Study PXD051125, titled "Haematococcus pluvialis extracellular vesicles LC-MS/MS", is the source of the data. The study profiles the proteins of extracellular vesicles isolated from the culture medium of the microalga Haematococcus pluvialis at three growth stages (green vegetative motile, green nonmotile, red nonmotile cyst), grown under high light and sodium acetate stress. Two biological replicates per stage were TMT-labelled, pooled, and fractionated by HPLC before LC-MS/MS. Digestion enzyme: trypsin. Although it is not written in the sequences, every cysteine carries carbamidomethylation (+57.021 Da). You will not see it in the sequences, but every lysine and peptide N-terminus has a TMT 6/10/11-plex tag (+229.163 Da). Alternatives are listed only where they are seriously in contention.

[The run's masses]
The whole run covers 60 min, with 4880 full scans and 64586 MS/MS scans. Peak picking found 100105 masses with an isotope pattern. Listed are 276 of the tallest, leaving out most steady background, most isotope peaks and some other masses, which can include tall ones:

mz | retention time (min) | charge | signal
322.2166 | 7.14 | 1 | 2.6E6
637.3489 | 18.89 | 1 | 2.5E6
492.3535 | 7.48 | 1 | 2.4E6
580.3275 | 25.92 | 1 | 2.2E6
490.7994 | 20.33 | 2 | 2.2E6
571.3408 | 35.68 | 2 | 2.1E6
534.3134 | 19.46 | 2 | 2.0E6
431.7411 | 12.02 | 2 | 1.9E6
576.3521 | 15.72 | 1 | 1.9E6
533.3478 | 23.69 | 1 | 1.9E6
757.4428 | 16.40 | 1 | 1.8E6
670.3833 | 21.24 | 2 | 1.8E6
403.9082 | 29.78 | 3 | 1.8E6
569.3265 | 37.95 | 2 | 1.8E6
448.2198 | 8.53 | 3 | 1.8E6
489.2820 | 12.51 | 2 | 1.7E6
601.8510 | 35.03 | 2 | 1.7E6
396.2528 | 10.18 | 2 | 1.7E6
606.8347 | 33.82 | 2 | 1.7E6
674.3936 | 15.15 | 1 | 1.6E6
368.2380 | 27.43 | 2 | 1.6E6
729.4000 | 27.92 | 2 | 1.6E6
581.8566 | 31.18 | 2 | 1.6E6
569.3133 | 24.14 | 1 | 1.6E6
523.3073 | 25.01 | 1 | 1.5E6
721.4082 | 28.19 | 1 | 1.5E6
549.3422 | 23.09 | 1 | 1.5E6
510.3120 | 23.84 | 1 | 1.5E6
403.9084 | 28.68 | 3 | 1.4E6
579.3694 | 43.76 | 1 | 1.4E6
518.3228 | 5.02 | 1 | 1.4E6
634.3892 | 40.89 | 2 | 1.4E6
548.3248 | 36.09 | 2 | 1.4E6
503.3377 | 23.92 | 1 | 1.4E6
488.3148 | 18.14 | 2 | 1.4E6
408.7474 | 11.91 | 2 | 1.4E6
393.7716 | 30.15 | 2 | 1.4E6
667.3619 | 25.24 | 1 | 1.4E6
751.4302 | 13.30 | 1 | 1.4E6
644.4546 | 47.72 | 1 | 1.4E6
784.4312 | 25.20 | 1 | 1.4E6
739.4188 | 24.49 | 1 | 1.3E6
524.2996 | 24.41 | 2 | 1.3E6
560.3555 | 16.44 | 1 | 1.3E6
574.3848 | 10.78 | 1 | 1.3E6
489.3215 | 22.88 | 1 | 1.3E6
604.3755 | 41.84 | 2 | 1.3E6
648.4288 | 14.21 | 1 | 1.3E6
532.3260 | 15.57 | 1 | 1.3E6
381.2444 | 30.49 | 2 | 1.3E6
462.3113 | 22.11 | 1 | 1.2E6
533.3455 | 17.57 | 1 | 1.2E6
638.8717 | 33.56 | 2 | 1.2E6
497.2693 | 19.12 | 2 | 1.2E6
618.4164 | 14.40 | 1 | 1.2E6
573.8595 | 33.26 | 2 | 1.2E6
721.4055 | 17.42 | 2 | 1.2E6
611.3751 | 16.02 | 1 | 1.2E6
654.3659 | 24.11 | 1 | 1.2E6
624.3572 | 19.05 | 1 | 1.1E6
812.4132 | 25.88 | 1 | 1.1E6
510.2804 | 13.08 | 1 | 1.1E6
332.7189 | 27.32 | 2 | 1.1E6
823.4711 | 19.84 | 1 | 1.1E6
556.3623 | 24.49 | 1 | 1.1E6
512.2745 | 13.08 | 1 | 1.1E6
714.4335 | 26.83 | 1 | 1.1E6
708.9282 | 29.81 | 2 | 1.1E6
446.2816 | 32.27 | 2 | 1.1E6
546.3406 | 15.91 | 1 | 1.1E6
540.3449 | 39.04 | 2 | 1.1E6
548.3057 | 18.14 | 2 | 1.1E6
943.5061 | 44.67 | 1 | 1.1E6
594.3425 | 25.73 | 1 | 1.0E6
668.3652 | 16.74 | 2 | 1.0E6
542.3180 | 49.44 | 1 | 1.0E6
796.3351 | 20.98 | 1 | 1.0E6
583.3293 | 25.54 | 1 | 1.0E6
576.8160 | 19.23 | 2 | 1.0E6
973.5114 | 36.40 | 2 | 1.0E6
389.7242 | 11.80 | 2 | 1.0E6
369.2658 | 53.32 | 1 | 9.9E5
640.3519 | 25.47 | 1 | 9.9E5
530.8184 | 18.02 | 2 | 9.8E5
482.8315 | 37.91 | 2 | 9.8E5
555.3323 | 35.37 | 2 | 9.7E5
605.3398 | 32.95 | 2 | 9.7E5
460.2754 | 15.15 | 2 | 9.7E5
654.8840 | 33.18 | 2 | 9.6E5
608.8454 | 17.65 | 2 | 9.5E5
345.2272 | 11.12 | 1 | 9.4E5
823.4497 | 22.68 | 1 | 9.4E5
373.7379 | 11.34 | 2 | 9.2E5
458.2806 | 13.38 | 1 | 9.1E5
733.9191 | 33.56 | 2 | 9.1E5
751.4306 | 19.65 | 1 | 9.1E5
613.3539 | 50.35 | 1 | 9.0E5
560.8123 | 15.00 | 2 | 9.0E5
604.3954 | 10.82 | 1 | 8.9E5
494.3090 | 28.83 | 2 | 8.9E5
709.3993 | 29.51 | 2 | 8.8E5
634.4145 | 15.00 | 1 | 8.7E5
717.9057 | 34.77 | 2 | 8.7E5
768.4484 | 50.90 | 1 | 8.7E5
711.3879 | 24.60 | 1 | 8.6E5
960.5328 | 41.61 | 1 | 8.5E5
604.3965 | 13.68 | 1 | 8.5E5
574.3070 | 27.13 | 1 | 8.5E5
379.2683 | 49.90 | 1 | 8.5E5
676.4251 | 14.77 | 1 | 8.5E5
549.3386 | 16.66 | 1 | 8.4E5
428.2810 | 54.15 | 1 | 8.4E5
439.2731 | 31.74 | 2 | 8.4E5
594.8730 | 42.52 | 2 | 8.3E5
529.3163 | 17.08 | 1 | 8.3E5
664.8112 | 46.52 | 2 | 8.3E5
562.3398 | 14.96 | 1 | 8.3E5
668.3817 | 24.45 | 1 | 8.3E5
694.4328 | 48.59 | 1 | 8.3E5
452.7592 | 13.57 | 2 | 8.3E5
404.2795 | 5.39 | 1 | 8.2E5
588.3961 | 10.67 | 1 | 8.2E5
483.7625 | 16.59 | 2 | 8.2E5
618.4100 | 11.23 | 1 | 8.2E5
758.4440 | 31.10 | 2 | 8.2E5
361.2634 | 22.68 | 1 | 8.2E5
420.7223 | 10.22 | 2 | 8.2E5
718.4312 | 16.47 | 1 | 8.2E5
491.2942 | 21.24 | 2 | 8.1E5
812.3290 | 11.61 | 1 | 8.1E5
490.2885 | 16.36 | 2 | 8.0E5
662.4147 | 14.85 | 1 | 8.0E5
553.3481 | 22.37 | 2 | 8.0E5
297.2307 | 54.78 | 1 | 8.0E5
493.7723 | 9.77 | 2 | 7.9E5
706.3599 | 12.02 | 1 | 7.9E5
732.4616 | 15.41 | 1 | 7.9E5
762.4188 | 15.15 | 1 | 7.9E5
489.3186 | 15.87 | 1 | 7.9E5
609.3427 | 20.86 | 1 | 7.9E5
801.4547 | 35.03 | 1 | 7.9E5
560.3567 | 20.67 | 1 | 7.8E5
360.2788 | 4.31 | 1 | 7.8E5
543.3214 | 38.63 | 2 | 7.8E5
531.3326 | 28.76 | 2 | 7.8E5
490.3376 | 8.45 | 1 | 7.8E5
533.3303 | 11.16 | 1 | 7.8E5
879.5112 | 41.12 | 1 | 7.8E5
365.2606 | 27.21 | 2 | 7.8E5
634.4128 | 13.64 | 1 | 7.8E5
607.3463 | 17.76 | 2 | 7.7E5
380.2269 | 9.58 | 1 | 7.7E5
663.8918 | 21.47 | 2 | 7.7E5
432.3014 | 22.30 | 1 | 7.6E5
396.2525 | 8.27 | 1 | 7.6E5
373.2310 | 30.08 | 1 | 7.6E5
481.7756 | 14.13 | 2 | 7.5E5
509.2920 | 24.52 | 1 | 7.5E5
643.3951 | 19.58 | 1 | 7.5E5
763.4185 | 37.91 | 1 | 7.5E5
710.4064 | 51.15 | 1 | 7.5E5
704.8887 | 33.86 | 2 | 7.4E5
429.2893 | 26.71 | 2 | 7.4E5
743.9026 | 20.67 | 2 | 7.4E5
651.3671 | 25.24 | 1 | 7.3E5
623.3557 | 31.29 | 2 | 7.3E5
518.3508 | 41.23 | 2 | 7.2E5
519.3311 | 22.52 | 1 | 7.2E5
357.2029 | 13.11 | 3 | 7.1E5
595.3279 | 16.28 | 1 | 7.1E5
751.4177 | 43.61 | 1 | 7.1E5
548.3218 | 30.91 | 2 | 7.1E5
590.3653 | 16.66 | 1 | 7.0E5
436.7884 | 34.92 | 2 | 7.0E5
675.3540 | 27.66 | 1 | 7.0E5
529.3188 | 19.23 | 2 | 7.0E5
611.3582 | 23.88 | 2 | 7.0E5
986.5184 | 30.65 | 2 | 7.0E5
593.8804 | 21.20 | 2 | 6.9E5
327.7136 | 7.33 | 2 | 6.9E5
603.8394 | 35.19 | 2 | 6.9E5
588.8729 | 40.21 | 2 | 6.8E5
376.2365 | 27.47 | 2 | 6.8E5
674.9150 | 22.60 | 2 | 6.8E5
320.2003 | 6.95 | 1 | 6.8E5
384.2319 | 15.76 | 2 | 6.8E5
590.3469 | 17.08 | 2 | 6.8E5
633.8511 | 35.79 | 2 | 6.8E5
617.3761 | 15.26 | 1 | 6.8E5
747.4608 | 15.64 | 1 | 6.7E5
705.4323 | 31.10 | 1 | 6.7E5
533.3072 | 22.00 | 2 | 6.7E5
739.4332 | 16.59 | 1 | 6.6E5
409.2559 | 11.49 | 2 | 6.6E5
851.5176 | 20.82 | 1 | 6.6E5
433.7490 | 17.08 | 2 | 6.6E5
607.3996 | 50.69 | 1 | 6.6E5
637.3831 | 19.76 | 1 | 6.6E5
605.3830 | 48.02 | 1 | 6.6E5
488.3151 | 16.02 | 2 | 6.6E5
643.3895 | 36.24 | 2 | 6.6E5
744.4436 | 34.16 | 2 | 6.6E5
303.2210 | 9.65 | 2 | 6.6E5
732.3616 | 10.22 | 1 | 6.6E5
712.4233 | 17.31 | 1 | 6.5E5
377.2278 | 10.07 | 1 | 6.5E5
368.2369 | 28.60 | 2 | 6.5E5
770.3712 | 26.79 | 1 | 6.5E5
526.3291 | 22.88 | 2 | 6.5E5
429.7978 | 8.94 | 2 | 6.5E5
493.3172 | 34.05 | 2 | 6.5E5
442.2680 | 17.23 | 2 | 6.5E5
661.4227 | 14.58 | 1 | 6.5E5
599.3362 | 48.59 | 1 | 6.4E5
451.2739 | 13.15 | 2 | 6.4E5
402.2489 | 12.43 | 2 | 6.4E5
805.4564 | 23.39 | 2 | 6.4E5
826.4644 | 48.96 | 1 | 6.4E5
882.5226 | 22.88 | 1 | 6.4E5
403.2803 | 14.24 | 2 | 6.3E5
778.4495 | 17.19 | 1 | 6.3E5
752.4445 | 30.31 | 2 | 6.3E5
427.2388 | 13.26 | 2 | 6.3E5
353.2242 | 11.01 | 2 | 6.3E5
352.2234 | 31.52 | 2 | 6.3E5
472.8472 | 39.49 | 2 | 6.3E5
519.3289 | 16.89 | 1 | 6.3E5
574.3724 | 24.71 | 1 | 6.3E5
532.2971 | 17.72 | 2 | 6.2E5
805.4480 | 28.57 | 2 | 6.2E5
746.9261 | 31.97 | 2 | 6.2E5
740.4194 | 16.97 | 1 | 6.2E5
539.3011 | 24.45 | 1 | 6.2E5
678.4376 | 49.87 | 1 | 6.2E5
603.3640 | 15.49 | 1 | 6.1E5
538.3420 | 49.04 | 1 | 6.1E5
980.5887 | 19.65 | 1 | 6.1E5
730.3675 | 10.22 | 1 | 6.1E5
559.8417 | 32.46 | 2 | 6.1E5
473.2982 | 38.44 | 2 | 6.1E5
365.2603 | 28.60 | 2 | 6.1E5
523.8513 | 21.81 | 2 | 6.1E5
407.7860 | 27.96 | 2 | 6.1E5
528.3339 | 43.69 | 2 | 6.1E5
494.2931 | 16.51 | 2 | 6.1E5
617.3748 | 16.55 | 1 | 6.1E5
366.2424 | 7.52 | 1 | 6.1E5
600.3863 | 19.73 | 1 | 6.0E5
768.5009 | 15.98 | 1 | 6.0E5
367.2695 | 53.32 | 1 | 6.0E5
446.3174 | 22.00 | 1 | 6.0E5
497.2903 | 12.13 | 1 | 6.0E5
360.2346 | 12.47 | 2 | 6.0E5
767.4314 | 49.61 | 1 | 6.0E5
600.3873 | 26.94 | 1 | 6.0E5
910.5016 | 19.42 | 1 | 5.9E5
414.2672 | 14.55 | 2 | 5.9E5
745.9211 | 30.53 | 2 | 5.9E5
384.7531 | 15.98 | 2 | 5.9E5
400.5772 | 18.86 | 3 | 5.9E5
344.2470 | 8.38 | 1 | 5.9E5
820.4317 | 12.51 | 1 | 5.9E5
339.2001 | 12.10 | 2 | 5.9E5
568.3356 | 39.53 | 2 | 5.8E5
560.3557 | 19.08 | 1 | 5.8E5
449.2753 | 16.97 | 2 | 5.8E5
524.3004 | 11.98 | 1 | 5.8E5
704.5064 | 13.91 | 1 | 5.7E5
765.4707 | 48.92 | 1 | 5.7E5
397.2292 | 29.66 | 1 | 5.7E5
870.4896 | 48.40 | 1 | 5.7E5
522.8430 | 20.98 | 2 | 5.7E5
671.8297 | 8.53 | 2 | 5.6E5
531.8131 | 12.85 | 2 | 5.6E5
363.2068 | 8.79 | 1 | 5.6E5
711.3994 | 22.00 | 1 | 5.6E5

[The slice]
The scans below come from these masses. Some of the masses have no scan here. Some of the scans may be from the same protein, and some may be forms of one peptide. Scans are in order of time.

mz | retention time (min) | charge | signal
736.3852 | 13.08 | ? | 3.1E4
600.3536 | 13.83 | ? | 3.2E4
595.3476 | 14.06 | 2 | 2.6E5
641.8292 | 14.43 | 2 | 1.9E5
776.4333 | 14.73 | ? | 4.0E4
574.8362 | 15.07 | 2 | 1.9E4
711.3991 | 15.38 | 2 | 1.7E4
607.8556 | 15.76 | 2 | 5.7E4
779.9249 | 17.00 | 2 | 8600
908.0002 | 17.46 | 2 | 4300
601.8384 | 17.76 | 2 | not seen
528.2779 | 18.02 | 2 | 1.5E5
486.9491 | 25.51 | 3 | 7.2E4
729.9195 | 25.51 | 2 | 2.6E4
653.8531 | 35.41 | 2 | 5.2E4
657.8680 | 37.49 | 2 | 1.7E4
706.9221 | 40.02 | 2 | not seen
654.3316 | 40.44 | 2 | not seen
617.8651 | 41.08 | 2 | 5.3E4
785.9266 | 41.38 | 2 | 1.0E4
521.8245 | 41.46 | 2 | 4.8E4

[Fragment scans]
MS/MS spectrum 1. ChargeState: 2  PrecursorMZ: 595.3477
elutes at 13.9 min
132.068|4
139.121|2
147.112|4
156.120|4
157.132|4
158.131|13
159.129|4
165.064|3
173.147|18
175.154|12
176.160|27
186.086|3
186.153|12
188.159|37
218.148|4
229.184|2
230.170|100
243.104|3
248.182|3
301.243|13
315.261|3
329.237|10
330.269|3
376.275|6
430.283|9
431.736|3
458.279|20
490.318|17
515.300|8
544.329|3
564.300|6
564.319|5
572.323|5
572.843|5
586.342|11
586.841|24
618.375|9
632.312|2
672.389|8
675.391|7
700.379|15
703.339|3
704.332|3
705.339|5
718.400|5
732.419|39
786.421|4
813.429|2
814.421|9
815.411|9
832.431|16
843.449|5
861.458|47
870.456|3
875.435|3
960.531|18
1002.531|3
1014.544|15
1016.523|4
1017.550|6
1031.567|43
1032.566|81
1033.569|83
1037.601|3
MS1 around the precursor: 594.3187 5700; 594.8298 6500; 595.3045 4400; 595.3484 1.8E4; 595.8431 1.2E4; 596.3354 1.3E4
Candidate sequences: {"VEGGQNK": "confident, 99%"}
From: TPT domain-containing protein (HaLaN_19359, A0A699ZGW7, Haematococcus lacustris)
Explained peaks:
- whole tag, 230.170
- a1, 301.243
- b1, 329.237
- y1, 376.275
- a2, 430.283
- b2, 458.279
- y2, 490.318
- b3, 515.300
- a4, 544.329
- b4, 572.323
- parent-H2O++, 586.342
- parent-NH3++, 586.841
- y3, 618.375
- a5, 672.389
- y4, 675.391
- b5, 700.379
- y5, 732.419
- b6, 814.421
- y6-H2O, 843.449
- y6, 861.458

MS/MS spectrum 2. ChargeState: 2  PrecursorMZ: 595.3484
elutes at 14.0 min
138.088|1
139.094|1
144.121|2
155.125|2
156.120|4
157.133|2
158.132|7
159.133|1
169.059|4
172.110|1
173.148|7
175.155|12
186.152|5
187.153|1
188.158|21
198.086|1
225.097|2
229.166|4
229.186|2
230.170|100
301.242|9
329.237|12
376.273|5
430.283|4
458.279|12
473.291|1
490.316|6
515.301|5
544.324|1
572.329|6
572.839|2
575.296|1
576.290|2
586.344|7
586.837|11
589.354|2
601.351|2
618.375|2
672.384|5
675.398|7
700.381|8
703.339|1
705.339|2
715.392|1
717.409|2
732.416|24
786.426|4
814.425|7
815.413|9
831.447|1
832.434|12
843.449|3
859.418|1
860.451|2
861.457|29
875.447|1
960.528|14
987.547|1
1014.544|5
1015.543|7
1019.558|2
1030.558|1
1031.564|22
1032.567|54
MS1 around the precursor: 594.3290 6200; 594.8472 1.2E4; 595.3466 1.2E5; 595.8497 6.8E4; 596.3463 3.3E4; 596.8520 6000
Same precursor as scan 1 and at about the same time. The peaks in common include scan 1's b5, b6, y1, y2, y3, y4, y5 and y6.
Candidate sequences: {"VEGGQNK": "confident, 99%"}
From: TPT domain-containing protein (HaLaN_19359, A0A699ZGW7, Haematococcus lacustris)
Explained peaks:
- whole tag, 230.170
- a1, 301.242
- b1, 329.237
- y1, 376.273
- a2, 430.283
- b2, 458.279
- y2-NH3, 473.291
- y2, 490.316
- b3, 515.301
- a4, 544.324
- b4, 572.329
- parent-H2O++, 586.344
- parent-NH3++, 586.837
- y3-NH3, 601.351
- y3, 618.375
- a5, 672.384
- y4, 675.398
- b5, 700.381
- y5-NH3, 715.392
- y5, 732.416
- a6, 786.426
- b6, 814.425
- y6-H2O, 843.449
- y6, 861.457

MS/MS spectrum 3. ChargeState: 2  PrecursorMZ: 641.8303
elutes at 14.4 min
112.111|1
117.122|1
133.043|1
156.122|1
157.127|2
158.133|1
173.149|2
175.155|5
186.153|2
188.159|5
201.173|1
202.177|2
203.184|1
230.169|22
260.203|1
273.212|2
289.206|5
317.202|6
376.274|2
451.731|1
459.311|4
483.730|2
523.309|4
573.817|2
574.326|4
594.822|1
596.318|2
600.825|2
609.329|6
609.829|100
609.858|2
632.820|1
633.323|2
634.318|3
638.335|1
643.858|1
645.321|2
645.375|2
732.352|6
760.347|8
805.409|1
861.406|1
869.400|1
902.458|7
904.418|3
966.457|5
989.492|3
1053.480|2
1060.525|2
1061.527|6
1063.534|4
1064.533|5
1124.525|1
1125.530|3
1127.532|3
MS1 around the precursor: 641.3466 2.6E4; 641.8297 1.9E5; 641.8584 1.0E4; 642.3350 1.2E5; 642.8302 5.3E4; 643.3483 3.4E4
Candidate sequences: {"SPCADM[+15.9949]K": "fairly confident, 90%"}
From: Cytosol_AP domain-containing protein (HaLaN_24861, A0A699ZXD7, Haematococcus lacustris)
Explained peaks:
- immonium C(cam), 133.043
- whole tag, 230.169
- a1, 289.206
- b1, 317.202
- y1, 376.274
- y6-CH4SO++, 451.731
- y2-CH4SO, 459.311
- y6++, 483.730
- y2, 523.309
- parent-CH4SO++, 609.829
- parent-H2O++, 632.820
- parent-H2O++ iso1, 633.323
- y3, 638.335
- b4, 645.321
- y4-CH4SO, 645.375
- a5, 732.352
- b5, 760.347
- y5-CH4SO, 805.409
- y5, 869.400
- y6-CH4SO, 902.458
- y6, 966.457

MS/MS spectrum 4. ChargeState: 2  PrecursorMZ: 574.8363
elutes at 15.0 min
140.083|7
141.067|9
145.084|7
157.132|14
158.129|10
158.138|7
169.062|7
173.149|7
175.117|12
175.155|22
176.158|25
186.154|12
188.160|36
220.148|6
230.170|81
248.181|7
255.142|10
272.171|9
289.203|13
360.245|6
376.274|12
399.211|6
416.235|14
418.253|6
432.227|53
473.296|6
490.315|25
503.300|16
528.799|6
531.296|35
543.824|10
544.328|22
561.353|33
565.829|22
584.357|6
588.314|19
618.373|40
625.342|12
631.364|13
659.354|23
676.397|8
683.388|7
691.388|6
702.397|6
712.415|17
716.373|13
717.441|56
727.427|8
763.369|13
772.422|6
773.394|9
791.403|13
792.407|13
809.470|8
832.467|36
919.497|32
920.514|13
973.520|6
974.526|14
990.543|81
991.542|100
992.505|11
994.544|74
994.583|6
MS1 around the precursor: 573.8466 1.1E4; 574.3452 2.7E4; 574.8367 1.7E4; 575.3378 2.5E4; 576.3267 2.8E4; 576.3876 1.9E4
Candidate sequences: {"SDVGAGGK": "confident, 99%"}
From: Protein kinase domain-containing protein (HaLaN_07608, A0A699YYB3, Haematococcus lacustris)
Explained peaks:
- whole tag, 230.170
- a1, 289.203
- y1, 376.274
- b2, 432.227
- y3, 490.315
- a3, 503.300
- b3, 531.296
- y4-NH3, 544.328
- y4, 561.353
- parent-H2O++, 565.829
- b4, 588.314
- y5, 618.373
- b5, 659.354
- b6, 716.373
- y6, 717.441
- b7, 773.394
- y7, 832.467

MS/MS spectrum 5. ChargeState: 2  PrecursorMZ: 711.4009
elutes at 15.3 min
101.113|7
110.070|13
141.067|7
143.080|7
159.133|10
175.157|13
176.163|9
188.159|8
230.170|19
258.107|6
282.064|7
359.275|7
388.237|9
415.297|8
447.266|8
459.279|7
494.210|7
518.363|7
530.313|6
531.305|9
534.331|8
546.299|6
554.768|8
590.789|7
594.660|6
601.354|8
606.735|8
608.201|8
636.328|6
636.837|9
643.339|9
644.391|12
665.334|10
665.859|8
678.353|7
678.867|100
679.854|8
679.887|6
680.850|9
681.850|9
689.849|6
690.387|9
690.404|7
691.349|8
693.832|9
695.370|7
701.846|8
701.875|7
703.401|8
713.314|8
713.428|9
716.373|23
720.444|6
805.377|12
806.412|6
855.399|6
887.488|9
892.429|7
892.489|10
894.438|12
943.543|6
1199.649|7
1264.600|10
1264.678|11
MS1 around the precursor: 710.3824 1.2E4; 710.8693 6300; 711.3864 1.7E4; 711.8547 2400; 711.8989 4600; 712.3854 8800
Candidate sequences: {"ASAAADSTAAK": "fairly confident, 90%"}
From: Uncharacterized protein (HaLaN_00780, A0A699Y7M8, Haematococcus lacustris)
Explained peaks:
- whole tag, 230.170
- b2, 388.237
- b3, 459.279
- b4, 530.313
- b5, 601.354
- b6, 716.373
- y7, 892.489

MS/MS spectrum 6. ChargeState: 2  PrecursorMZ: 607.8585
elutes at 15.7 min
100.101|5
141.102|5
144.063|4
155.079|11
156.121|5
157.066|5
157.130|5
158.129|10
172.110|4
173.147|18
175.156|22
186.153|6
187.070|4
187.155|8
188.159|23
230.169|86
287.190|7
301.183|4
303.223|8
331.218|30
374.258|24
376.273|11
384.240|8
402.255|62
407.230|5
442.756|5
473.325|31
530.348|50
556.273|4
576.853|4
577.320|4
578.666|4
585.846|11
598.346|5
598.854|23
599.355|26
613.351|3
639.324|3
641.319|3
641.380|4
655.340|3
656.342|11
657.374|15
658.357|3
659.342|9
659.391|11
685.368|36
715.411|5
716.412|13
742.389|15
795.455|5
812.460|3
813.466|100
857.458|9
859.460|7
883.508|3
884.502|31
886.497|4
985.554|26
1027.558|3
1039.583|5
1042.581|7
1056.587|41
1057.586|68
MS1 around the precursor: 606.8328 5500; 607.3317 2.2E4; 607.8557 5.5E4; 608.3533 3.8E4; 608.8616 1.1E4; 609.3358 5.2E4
Candidate sequences: {"TAPGEGPK": "confident, 99%"}
From: Cytosol_AP domain-containing protein (HaLaN_24861, A0A699ZXD7, Haematococcus lacustris)
Explained peaks:
- internal GE, 187.070
- whole tag, 230.169
- a1, 303.223
- b1, 331.218
- a2, 374.258
- y1, 376.273
- b2-H2O, 384.240
- b2, 402.255
- y6++, 407.230
- y7++, 442.756
- y2, 473.325
- y3, 530.348
- parent-H2O++, 598.854
- parent-H2O++ iso1, 599.355
- y4-H2O, 641.380
- a5, 657.374
- y4, 659.391
- b5, 685.368
- y5, 716.412
- b6, 742.389
- y6-H2O, 795.455
- y6, 813.466
- y7, 884.502

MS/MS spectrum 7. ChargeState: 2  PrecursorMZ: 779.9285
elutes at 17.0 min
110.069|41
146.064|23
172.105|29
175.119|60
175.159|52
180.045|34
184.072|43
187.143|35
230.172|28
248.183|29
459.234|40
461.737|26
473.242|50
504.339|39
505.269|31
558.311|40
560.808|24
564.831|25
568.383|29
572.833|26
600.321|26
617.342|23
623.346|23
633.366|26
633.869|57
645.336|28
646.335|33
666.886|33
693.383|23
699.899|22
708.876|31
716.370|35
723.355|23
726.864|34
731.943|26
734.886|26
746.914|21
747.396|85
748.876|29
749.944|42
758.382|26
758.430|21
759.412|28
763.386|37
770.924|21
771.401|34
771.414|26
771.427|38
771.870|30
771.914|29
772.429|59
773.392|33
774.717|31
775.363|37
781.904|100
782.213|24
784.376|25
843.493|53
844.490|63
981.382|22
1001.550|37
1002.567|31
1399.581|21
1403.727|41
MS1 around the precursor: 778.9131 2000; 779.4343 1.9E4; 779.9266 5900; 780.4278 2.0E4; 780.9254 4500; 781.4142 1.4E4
Candidate sequences: {"NDVSAPGNAQK": "tentative, 50%"}
From: Ribonuclease (HaLaN_27500, A0A6A0A8B1, Haematococcus lacustris), if the peptide is right
Explained peaks:
- b2, 459.234
- y2, 504.339
- b3, 558.311
- a4, 617.342
- b4, 645.336
- b5, 716.370
- parent-H2O++, 770.924
- parent-NH3++, 771.414
- parent-H2O++ iso1, 771.427
- parent-NH3++ iso1, 771.914
- y6, 843.493
- y8, 1001.550

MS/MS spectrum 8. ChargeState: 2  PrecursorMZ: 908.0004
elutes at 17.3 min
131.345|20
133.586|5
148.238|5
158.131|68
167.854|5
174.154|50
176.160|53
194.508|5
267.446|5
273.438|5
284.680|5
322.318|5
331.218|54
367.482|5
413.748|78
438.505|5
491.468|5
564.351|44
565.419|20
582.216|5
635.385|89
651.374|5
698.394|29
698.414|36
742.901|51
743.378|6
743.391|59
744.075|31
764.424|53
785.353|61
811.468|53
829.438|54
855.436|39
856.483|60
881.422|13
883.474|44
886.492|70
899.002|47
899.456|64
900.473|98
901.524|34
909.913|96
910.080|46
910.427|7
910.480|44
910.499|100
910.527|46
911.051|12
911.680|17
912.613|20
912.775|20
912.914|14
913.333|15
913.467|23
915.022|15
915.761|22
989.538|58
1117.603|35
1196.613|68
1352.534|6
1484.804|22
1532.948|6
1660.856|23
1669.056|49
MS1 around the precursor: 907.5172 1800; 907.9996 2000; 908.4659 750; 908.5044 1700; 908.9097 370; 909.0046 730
Candidate sequences: no confident match

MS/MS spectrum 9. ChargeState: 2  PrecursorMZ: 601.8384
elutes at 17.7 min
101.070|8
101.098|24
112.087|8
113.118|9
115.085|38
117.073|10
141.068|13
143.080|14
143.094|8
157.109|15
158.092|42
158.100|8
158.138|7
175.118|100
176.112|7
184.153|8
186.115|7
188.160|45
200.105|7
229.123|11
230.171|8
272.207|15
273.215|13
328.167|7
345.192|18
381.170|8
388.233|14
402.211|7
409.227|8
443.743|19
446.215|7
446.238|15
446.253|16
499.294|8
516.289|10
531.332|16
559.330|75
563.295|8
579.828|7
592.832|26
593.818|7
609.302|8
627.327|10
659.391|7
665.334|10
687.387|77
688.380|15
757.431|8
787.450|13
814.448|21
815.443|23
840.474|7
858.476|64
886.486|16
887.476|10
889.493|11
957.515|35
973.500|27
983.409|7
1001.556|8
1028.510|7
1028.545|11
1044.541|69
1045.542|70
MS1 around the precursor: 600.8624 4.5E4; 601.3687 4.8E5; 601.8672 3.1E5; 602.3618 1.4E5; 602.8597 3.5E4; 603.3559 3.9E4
Candidate sequences: {"DTLQQAAAR": "confident, 99%"}
From: tRNA-splicing endonuclease positive effector (HaLaN_15055, A0A699Z7Z1, Haematococcus lacustris)
Explained peaks:
- immonium Q, 101.070
- immonium R-NH3, 112.087
- internal AA-CO, 115.085
- internal AA, 143.080
- y1-H2O, 157.109
- y1-NH3, 158.092
- y1, 175.118
- whole tag, 230.171
- b1, 345.192
- y4, 388.233
- b2, 446.238
- y5, 516.289
- a3, 531.332
- b3, 559.330
- parent-H2O++, 592.832
- y6-NH3, 627.327
- a4, 659.391
- b4, 687.387
- y7, 757.431
- a5, 787.450
- b5, 815.443
- y8-H2O, 840.474
- y8, 858.476
- b6, 886.486
- b7, 957.515
- b8, 1028.545

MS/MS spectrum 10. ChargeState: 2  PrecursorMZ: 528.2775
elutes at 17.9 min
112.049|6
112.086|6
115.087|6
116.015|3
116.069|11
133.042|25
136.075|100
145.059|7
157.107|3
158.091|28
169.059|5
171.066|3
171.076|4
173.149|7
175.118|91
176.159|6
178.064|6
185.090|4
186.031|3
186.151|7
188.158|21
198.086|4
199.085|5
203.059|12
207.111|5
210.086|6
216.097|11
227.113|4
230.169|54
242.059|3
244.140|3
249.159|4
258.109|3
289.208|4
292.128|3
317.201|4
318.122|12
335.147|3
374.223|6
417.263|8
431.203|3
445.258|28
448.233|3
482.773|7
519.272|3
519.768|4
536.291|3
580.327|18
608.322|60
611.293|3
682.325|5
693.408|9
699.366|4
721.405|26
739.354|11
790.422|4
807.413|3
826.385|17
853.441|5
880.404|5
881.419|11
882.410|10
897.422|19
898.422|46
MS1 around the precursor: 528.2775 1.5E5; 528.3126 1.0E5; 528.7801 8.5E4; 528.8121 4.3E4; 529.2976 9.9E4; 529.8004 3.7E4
Candidate sequences: {"SGAYICR": "confident, 99%"}
From: S-adenosylmethionine synthase (HaLaN_07458, A0A699YPH6, Haematococcus lacustris)
Explained peaks:
- immonium R-NH3, 112.086
- immonium C(cam), 133.042
- immonium Y, 136.075
- y1-H2O, 157.107
- y1-NH3, 158.091
- y1, 175.118
- whole tag, 230.169
- a1, 289.208
- internal GAY, 292.128
- b1, 317.201
- y2-NH3, 318.122
- y2, 335.147
- b2, 374.223
- a3, 417.263
- y3-NH3, 431.203
- b3, 445.258
- y3, 448.233
- parent-H2O++, 519.272
- parent-NH3++, 519.768
- a4, 580.327
- b4, 608.322
- y4, 611.293
- y5, 682.325
- a5, 693.408
- b5, 721.405
- y6, 739.354

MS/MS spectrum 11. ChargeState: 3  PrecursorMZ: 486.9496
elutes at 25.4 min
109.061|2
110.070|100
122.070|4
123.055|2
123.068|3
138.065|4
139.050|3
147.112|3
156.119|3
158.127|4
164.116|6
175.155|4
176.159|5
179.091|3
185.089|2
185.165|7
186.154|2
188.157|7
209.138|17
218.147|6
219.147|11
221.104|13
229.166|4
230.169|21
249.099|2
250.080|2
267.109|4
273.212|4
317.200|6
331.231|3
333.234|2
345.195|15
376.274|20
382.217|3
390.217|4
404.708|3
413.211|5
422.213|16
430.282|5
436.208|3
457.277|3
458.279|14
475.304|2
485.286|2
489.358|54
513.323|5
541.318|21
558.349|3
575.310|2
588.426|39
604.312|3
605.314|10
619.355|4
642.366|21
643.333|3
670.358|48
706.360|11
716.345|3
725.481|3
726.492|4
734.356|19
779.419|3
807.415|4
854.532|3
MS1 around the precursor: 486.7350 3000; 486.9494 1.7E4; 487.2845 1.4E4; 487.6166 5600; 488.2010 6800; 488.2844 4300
Candidate sequences: {"DLM[+15.9949]EHVIK": "confident, 99%"}
From: S-adenosylmethionine synthase (HaLaN_07458, A0A699YPH6, Haematococcus lacustris)
Explained peaks:
- immonium H, 110.070
- whole tag, 230.169
- internal EH-H2O, 249.099
- internal EH, 267.109
- a1, 317.200
- b1, 345.195
- y1, 376.274
- a2, 430.282
- b5++, 436.208
- b2, 458.279
- y2, 489.358
- b3-CH4SO, 541.318
- y3, 588.426
- b3, 605.314
- b4-CH4SO, 670.358
- a4, 706.360
- b4-H2O, 716.345
- y4, 725.481
- b4, 734.356
- b5-CH4SO, 807.415
- y5, 854.532

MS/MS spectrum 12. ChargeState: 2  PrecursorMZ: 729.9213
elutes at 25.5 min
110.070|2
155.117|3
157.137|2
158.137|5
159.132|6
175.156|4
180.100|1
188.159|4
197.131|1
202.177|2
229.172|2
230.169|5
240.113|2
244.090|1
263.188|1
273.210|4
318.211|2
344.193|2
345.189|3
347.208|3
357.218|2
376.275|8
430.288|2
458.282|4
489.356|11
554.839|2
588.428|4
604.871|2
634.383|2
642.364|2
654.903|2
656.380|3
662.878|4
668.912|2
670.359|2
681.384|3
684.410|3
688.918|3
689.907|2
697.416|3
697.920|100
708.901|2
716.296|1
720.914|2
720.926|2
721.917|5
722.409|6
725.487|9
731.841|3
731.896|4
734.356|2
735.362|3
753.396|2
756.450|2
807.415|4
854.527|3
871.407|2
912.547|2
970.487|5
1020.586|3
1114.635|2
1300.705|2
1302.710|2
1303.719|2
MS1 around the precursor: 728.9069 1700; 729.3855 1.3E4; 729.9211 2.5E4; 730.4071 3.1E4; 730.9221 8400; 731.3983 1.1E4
Same neutral mass as scan 11, at another charge and at about the same time. The peaks in common include that scan's b2, b4, y1, y2, y3, y4 and y5.
Candidate sequences: {"DLM[+15.9949]EHVIK": "confident, 99%"}
From: S-adenosylmethionine synthase (HaLaN_07458, A0A699YPH6, Haematococcus lacustris)
Explained peaks:
- immonium H, 110.070
- whole tag, 230.169
- y1, 376.275
- a2, 430.288
- b2, 458.282
- y2, 489.356
- y3, 588.428
- b4-CH4SO, 670.359
- parent-CH4SO++, 697.920
- parent-H2O++, 720.914
- y4, 725.487
- b4, 734.356
- b5-CH4SO, 807.415
- y5, 854.527
- b5, 871.407
- b6, 970.487
- y7, 1114.635

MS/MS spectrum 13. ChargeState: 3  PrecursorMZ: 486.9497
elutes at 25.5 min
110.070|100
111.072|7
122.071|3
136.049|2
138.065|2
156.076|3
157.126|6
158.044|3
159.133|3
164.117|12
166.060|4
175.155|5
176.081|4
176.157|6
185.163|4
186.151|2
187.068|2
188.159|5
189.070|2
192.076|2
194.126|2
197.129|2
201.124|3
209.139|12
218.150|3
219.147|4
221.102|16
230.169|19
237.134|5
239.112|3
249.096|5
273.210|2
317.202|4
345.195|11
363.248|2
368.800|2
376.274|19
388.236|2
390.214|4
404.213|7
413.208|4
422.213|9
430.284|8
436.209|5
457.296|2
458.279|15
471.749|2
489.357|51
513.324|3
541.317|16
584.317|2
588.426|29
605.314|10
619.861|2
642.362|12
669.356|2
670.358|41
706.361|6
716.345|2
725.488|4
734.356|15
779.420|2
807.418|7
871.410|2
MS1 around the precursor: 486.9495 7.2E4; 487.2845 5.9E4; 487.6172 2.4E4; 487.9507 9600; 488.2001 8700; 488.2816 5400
The same precursor as scan 11 and at about the same time. Recurring here: that scan's b2, b3, b4, b5++, y1, y2, y3 and y4.
Candidate sequences: {"DLM[+15.9949]EHVIK": "confident, 99%"}
From: S-adenosylmethionine synthase (HaLaN_07458, A0A699YPH6, Haematococcus lacustris)
Explained peaks:
- immonium H, 110.070
- immonium H iso1, 111.072
- internal HV-CO, 209.139
- whole tag, 230.169
- internal HV, 237.134
- a1, 317.202
- b1, 345.195
- y4++, 363.248
- y1, 376.274
- a2, 430.284
- b5++, 436.209
- b2, 458.279
- y2, 489.357
- b3-CH4SO, 541.317
- y3, 588.426
- b3, 605.314
- b4-CH4SO, 670.358
- a4, 706.361
- b4-H2O, 716.345
- y4, 725.488
- b4, 734.356
- b5-CH4SO, 807.418
- b5, 871.410

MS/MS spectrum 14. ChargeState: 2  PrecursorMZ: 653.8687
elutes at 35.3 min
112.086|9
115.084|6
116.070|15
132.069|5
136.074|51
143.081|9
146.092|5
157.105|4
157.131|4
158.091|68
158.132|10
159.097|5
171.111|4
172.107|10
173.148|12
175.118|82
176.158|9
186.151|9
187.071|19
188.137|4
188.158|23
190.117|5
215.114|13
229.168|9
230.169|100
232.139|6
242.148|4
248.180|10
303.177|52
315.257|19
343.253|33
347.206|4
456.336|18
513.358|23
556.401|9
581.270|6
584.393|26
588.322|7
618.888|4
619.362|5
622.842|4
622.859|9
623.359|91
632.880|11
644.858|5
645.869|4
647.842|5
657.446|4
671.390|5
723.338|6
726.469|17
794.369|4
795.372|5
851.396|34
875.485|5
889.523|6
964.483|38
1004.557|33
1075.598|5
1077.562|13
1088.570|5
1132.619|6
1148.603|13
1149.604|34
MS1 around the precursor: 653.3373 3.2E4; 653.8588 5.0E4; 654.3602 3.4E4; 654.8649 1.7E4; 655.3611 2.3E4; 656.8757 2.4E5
Candidate sequences: {"LLGAAAYDAGR": "confident, 99%"}
From: Xaa-Pro dipeptidyl-peptidase-like domain-containing protein (HaLaN_01390, A0A699YI96, Haematococcus lacustris)
Explained peaks:
- immonium R-NH3, 112.086
- immonium Y, 136.074
- internal AA, 143.081
- y1-NH3, 158.091
- y1-NH3 iso1, 159.097
- internal LG, 171.111
- y1, 175.118
- internal DA, 187.071
- y2-NH3, 215.114
- whole tag, 230.169
- y2, 232.139
- internal LGA, 242.148
- y3, 303.177
- a1, 315.257
- b1, 343.253
- b2, 456.336
- b3, 513.358
- a4, 556.401
- y5, 581.270
- b4, 584.393
- parent-H2O++, 644.858
- y7, 723.338
- b6, 726.469
- y8, 794.369
- y9, 851.396
- b7, 889.523
- y10, 964.483
- b8, 1004.557
- b9, 1075.598
- b10, 1132.619

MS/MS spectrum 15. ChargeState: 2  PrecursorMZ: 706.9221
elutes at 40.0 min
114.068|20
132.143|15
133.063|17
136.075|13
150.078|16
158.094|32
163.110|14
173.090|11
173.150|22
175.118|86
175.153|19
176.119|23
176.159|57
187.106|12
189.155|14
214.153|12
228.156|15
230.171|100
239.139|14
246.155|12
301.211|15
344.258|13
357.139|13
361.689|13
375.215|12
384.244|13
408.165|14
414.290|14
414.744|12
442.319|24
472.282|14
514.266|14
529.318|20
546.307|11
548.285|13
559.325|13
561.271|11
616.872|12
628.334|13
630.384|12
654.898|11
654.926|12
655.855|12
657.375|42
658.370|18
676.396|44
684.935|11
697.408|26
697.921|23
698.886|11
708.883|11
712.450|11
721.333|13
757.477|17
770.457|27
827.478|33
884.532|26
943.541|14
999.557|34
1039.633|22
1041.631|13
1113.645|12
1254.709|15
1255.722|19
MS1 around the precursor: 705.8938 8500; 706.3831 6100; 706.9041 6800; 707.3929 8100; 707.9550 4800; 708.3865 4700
Candidate sequences: {"ALDQLGLVQAR": "confident, 99%"}
From: Uncharacterized protein (HaLaN_32162, A0A6A0AKQ6, Haematococcus lacustris)
Explained peaks:
- y1-NH3, 158.094
- y1, 175.118
- y1 iso1, 176.119
- whole tag, 230.171
- y2, 246.155
- b1, 301.211
- b2, 414.290
- b3, 529.318
- b4, 657.375
- parent-H2O++, 697.921
- b5, 770.457
- b6, 827.478
- y8, 884.532
- y9, 999.557
- b8, 1039.633

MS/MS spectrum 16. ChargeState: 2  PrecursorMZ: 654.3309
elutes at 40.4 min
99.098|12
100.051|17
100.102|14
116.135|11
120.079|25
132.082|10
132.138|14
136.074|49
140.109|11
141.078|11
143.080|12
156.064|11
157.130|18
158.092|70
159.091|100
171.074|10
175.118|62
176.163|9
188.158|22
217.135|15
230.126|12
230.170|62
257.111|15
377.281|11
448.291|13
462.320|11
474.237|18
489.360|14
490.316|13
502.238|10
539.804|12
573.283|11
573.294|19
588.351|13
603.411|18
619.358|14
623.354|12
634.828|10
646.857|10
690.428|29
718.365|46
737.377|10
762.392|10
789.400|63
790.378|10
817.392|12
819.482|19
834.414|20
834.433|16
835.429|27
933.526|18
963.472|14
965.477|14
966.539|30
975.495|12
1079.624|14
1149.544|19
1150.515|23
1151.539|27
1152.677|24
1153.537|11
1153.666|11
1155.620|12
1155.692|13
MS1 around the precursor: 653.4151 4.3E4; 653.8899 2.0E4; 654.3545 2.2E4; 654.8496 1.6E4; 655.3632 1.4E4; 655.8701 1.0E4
Candidate sequences: {"DEPFAWASR": "confident, 99%"}
From: Ribonuclease (HaLaN_27500, A0A6A0A8B1, Haematococcus lacustris)
Explained peaks:
- immonium F, 120.079
- y1-NH3, 158.092
- immonium W, 159.091
- y1, 175.118
- whole tag, 230.170
- b2, 474.237
- y4-NH3, 502.238
- y5-NH3, 573.283
- b4, 718.365
- y6, 737.377
- b5, 789.400
- y7-NH3, 817.392
- y7, 834.433
- y8, 963.472
- b6, 975.495

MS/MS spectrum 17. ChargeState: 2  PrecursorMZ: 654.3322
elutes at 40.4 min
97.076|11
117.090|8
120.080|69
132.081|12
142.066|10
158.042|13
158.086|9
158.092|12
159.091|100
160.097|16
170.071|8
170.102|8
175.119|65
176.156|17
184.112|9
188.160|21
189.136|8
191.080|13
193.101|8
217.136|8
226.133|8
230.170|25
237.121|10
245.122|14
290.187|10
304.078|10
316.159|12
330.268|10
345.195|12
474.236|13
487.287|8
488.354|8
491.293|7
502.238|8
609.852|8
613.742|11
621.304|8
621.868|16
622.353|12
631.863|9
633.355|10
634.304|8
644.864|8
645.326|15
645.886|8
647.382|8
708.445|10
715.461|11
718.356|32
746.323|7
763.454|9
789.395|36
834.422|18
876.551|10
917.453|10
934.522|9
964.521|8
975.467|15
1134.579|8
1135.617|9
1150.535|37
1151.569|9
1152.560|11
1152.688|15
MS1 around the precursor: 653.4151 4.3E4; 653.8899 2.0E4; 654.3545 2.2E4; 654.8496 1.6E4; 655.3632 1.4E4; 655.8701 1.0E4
The same precursor as scan 16 and at about the same time. Shared peaks include that scan's b2, b4, b5, y1 and y7.
Candidate sequences: {"DEPFAWASR": "confident, 99%"}
From: Ribonuclease (HaLaN_27500, A0A6A0A8B1, Haematococcus lacustris)
Explained peaks:
- immonium F, 120.080
- y1-NH3, 158.092
- immonium W, 159.091
- y1, 175.119
- whole tag, 230.170
- y2-NH3, 245.122
- y3-NH3, 316.159
- b1, 345.195
- b2, 474.236
- y4-NH3, 502.238
- parent-H2O++, 645.326
- b4, 718.356
- b5, 789.395
- y7, 834.422
- b6, 975.467

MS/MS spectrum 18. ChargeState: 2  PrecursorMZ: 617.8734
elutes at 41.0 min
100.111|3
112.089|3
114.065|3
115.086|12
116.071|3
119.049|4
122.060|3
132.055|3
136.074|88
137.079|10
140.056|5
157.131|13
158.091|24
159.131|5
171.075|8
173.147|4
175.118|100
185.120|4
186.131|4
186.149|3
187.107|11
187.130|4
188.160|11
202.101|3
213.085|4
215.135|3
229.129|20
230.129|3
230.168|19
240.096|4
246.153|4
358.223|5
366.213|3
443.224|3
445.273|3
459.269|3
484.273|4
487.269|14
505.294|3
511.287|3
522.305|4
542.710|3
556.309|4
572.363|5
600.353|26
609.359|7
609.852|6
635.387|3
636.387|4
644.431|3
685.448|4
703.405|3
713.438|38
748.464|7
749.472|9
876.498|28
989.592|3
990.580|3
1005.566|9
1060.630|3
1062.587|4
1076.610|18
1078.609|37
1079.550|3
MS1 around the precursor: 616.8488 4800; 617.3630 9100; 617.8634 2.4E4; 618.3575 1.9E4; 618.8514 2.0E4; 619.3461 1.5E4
Candidate sequences: {"QELLYLAR": "confident, 99%"}
From: tRNA-splicing endonuclease positive effector (HaLaN_15055, A0A699Z7Z1, Haematococcus lacustris)
Explained peaks:
- immonium Y, 136.074
- y1-NH3, 158.091
- y1, 175.118
- y2-NH3, 229.129
- whole tag, 230.168
- y2, 246.153
- b1, 358.223
- a2, 459.269
- b2, 487.269
- y4, 522.305
- a3, 572.363
- b3, 600.353
- parent-NH3++, 609.359
- y5, 635.387
- b4, 713.438
- y6, 748.464
- b5, 876.498
- b6, 989.592
- b7, 1060.630

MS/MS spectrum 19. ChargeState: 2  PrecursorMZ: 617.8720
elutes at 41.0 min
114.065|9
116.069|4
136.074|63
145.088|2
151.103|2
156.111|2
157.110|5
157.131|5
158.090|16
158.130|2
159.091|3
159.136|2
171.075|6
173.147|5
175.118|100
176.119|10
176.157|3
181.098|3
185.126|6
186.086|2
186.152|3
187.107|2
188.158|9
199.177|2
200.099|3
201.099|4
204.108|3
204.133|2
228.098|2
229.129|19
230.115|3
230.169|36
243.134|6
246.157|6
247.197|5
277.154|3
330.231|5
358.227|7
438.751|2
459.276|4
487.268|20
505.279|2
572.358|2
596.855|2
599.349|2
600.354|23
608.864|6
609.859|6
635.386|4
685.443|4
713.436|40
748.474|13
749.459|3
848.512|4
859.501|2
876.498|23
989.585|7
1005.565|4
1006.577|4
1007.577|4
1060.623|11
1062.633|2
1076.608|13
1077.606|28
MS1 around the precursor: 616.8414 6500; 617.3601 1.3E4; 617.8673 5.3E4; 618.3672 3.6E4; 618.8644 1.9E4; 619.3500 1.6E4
The same precursor as scan 18 and at about the same time. Shared peaks include that scan's b4, b5, b6, b7, y1, y2, y5 and y6.
Candidate sequences: {"QELLYLAR": "confident, 99%"}
From: tRNA-splicing endonuclease positive effector (HaLaN_15055, A0A699Z7Z1, Haematococcus lacustris)
Explained peaks:
- immonium Y, 136.074
- y1-H2O, 157.110
- y1-NH3, 158.090
- y1, 175.118
- y1 iso1, 176.119
- internal LA, 185.126
- y2-NH3, 229.129
- whole tag, 230.169
- internal EL, 243.134
- y2, 246.157
- internal LY, 277.154
- a1, 330.231
- b1, 358.227
- a2, 459.276
- b2, 487.268
- y4-NH3, 505.279
- a3, 572.358
- b3, 600.354
- parent-H2O++, 608.864
- y5, 635.386
- a4, 685.443
- b4, 713.436
- y6, 748.474
- y7-H2O, 859.501
- b5, 876.498
- b6, 989.585
- b7, 1060.623

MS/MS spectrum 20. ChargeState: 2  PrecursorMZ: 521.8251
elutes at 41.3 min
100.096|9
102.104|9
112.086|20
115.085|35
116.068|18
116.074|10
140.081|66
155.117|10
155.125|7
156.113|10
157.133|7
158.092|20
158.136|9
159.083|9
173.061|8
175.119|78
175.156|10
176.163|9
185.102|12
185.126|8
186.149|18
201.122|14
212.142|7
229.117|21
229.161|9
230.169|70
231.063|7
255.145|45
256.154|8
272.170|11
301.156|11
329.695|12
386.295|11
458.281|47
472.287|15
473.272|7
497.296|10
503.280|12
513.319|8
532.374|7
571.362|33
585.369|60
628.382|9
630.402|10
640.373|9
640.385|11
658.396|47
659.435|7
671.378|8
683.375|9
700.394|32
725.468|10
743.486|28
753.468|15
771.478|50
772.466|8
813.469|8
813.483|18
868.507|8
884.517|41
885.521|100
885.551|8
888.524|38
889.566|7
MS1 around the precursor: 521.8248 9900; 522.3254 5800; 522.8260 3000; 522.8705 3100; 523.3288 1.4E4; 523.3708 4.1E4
Candidate sequences: {"LDLSLPR": "confident, 99%"}
From: Uncharacterized protein (HaLaN_10926, A0A699YX09, Haematococcus lacustris)
Explained peaks:
- immonium R-NH3, 112.086
- y1-NH3, 158.092
- y1, 175.119
- whole tag, 230.169
- y2-NH3, 255.145
- y2, 272.170
- b2, 458.281
- y4, 472.287
- b3, 571.362
- y5, 585.369
- a4, 630.402
- b4-H2O, 640.385
- b4, 658.396
- y6-NH3, 683.375
- y6, 700.394
- a5, 743.486
- b5-H2O, 753.468
- b5, 771.478

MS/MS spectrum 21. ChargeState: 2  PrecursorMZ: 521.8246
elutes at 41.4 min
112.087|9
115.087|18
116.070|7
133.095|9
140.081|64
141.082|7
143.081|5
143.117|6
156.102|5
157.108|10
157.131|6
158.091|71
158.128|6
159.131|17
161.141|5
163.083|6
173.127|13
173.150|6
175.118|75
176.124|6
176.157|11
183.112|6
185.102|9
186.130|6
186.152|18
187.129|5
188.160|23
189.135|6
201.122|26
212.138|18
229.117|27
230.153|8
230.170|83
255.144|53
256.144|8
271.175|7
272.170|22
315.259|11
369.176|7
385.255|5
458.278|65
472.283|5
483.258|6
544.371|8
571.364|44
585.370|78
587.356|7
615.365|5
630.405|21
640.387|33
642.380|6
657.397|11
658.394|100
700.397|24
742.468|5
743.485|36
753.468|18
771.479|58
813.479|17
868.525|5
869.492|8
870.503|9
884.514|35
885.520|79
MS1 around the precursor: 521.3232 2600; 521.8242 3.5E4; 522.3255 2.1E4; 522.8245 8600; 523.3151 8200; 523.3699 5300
Same precursor as scan 20 and at about the same time. The peaks in common include that scan's b3, b4, b5, y1, y2, y4, y5 and y6.
Candidate sequences: {"LDLSLPR": "confident, 99%"}
From: Uncharacterized protein (HaLaN_10926, A0A699YX09, Haematococcus lacustris)
Explained peaks:
- immonium R-NH3, 112.087
- y1-H2O, 157.108
- y1-NH3, 158.091
- internal LS-CO, 173.127
- y1, 175.118
- internal LS-H2O, 183.112
- internal LS, 201.122
- internal DL, 229.117
- whole tag, 230.170
- y2-NH3, 255.144
- y2, 272.170
- a1, 315.259
- y3, 385.255
- b2, 458.278
- y4, 472.283
- b3, 571.364
- y5, 585.370
- b4-H2O, 640.387
- b4, 658.394
- y6, 700.397
- a5, 743.485
- b5-H2O, 753.468
- b5, 771.479
- b6, 868.525

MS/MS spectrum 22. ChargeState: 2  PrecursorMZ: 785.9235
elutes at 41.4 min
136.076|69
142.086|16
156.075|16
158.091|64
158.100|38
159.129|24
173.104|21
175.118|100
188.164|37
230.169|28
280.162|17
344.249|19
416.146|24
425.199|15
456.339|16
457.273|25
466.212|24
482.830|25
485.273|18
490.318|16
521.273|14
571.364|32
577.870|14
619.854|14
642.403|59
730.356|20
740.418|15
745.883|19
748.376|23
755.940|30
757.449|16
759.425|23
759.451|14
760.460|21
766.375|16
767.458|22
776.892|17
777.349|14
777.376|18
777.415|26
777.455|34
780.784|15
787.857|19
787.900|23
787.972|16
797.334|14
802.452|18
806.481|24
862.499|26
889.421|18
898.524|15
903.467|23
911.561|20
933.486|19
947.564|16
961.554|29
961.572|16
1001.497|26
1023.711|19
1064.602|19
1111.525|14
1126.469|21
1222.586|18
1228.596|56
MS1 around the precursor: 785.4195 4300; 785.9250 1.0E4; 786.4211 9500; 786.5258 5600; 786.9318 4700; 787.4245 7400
Candidate sequences: {"LLDAYGVQYGSR": "confident, 99%"}
From: Glutaredoxin (HaLaN_24464, A0A699ZV50, Haematococcus lacustris)
Explained peaks:
- immonium Y, 136.076
- y1-NH3, 158.091
- y1, 175.118
- whole tag, 230.169
- b2, 456.339
- b3, 571.364
- b4, 642.403
- y7-H2O, 748.376
- y7, 766.375
- parent-NH3++, 777.415
- b6, 862.499
- b7, 961.554
- y11, 1228.596

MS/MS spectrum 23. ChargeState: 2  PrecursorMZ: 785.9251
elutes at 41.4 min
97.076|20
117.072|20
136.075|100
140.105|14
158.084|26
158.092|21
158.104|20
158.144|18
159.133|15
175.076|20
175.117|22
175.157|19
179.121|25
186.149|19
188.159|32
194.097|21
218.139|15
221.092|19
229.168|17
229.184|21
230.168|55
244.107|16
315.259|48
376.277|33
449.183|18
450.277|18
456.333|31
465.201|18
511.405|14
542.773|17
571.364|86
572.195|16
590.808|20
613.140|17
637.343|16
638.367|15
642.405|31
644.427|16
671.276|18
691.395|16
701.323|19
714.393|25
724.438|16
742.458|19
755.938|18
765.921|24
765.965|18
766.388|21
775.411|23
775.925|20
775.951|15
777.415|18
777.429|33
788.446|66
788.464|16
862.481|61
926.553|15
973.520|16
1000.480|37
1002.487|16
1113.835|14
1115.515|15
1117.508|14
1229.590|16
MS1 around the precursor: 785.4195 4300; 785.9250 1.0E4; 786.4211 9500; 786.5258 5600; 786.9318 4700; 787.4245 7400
The same precursor as scan 22 and at about the same time. Recurring here: that scan's b2, b3, b4, b6, y1 and y7.
Candidate sequences: {"LLDAYGVQYGSR": "confident, 99%"}
From: Glutaredoxin (HaLaN_24464, A0A699ZV50, Haematococcus lacustris)
Explained peaks:
- immonium Y, 136.075
- y1-NH3, 158.092
- y1, 175.117
- whole tag, 230.168
- a1, 315.259
- b2, 456.333
- y4-NH3, 465.201
- b3, 571.364
- b4, 642.405
- y7, 766.388
- parent-NH3++, 777.415
- b6, 862.481
- y9, 1000.480
- y10, 1115.515

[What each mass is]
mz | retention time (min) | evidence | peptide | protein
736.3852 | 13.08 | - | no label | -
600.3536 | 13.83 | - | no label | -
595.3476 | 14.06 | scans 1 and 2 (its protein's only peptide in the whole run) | VEGGQNK | TPT domain-containing protein (A0A699ZGW7) (rests on one peptide)
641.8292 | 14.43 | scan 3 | SPCADM[+15.9949]K | Cytosol_AP domain-containing protein (A0A699ZXD7)
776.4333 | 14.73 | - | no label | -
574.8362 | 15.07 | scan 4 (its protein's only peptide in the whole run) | SDVGAGGK | Protein kinase domain-containing protein (A0A699YYB3) (rests on one peptide)
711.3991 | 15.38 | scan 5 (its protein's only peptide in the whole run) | ASAAADSTAAK | Uncharacterized protein (A0A699Y7M8) (rests on one peptide)
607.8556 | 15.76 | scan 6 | TAPGEGPK | Cytosol_AP domain-containing protein (A0A699ZXD7)
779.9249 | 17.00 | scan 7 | NDVSAPGNAQK (only a guess) | Ribonuclease (A0A6A0A8B1), if the peptide is right
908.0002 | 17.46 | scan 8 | no label | -
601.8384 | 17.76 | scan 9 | DTLQQAAAR | tRNA-splicing endonuclease positive effector (A0A699Z7Z1)
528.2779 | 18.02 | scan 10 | SGAYICR | S-adenosylmethionine synthase (A0A699YPH6)
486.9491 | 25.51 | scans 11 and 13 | DLM[+15.9949]EHVIK | S-adenosylmethionine synthase (A0A699YPH6)
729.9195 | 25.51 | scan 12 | DLM[+15.9949]EHVIK | S-adenosylmethionine synthase (A0A699YPH6)
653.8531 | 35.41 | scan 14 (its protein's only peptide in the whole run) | LLGAAAYDAGR | Xaa-Pro dipeptidyl-peptidase-like domain-containing protein (A0A699YI96) (rests on one peptide)
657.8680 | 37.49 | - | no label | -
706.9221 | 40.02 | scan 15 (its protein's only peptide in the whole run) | ALDQLGLVQAR | Uncharacterized protein (A0A6A0AKQ6) (rests on one peptide)
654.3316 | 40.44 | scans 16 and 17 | DEPFAWASR | Ribonuclease (A0A6A0A8B1)
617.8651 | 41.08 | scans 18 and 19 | QELLYLAR | tRNA-splicing endonuclease positive effector (A0A699Z7Z1)
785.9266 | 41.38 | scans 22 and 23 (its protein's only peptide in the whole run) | LLDAYGVQYGSR | Glutaredoxin (A0A699ZV50) (rests on one peptide)
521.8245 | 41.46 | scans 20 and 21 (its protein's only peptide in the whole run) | LDLSLPR | Uncharacterized protein (A0A699YX09) (rests on one peptide)

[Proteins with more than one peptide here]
- Scans 3 and 6: 2 peptides of Cytosol_AP domain-containing protein (HaLaN_24861, A0A699ZXD7, Haematococcus lacustris). These scans cover residues 304-311 and 485-491 of its 783 residues.
- Scans 9, 18 and 19: 2 peptides of tRNA-splicing endonuclease positive effector (HaLaN_15055, A0A699Z7Z1, Haematococcus lacustris). These scans cover residues 397-405 and 712-719 of its 1136 residues.
- Scans 10, 11, 12 and 13: 2 peptides of S-adenosylmethionine synthase (HaLaN_07458, A0A699YPH6, Haematococcus lacustris). These scans cover residues 27-34 and 99-105 of its 205 residues.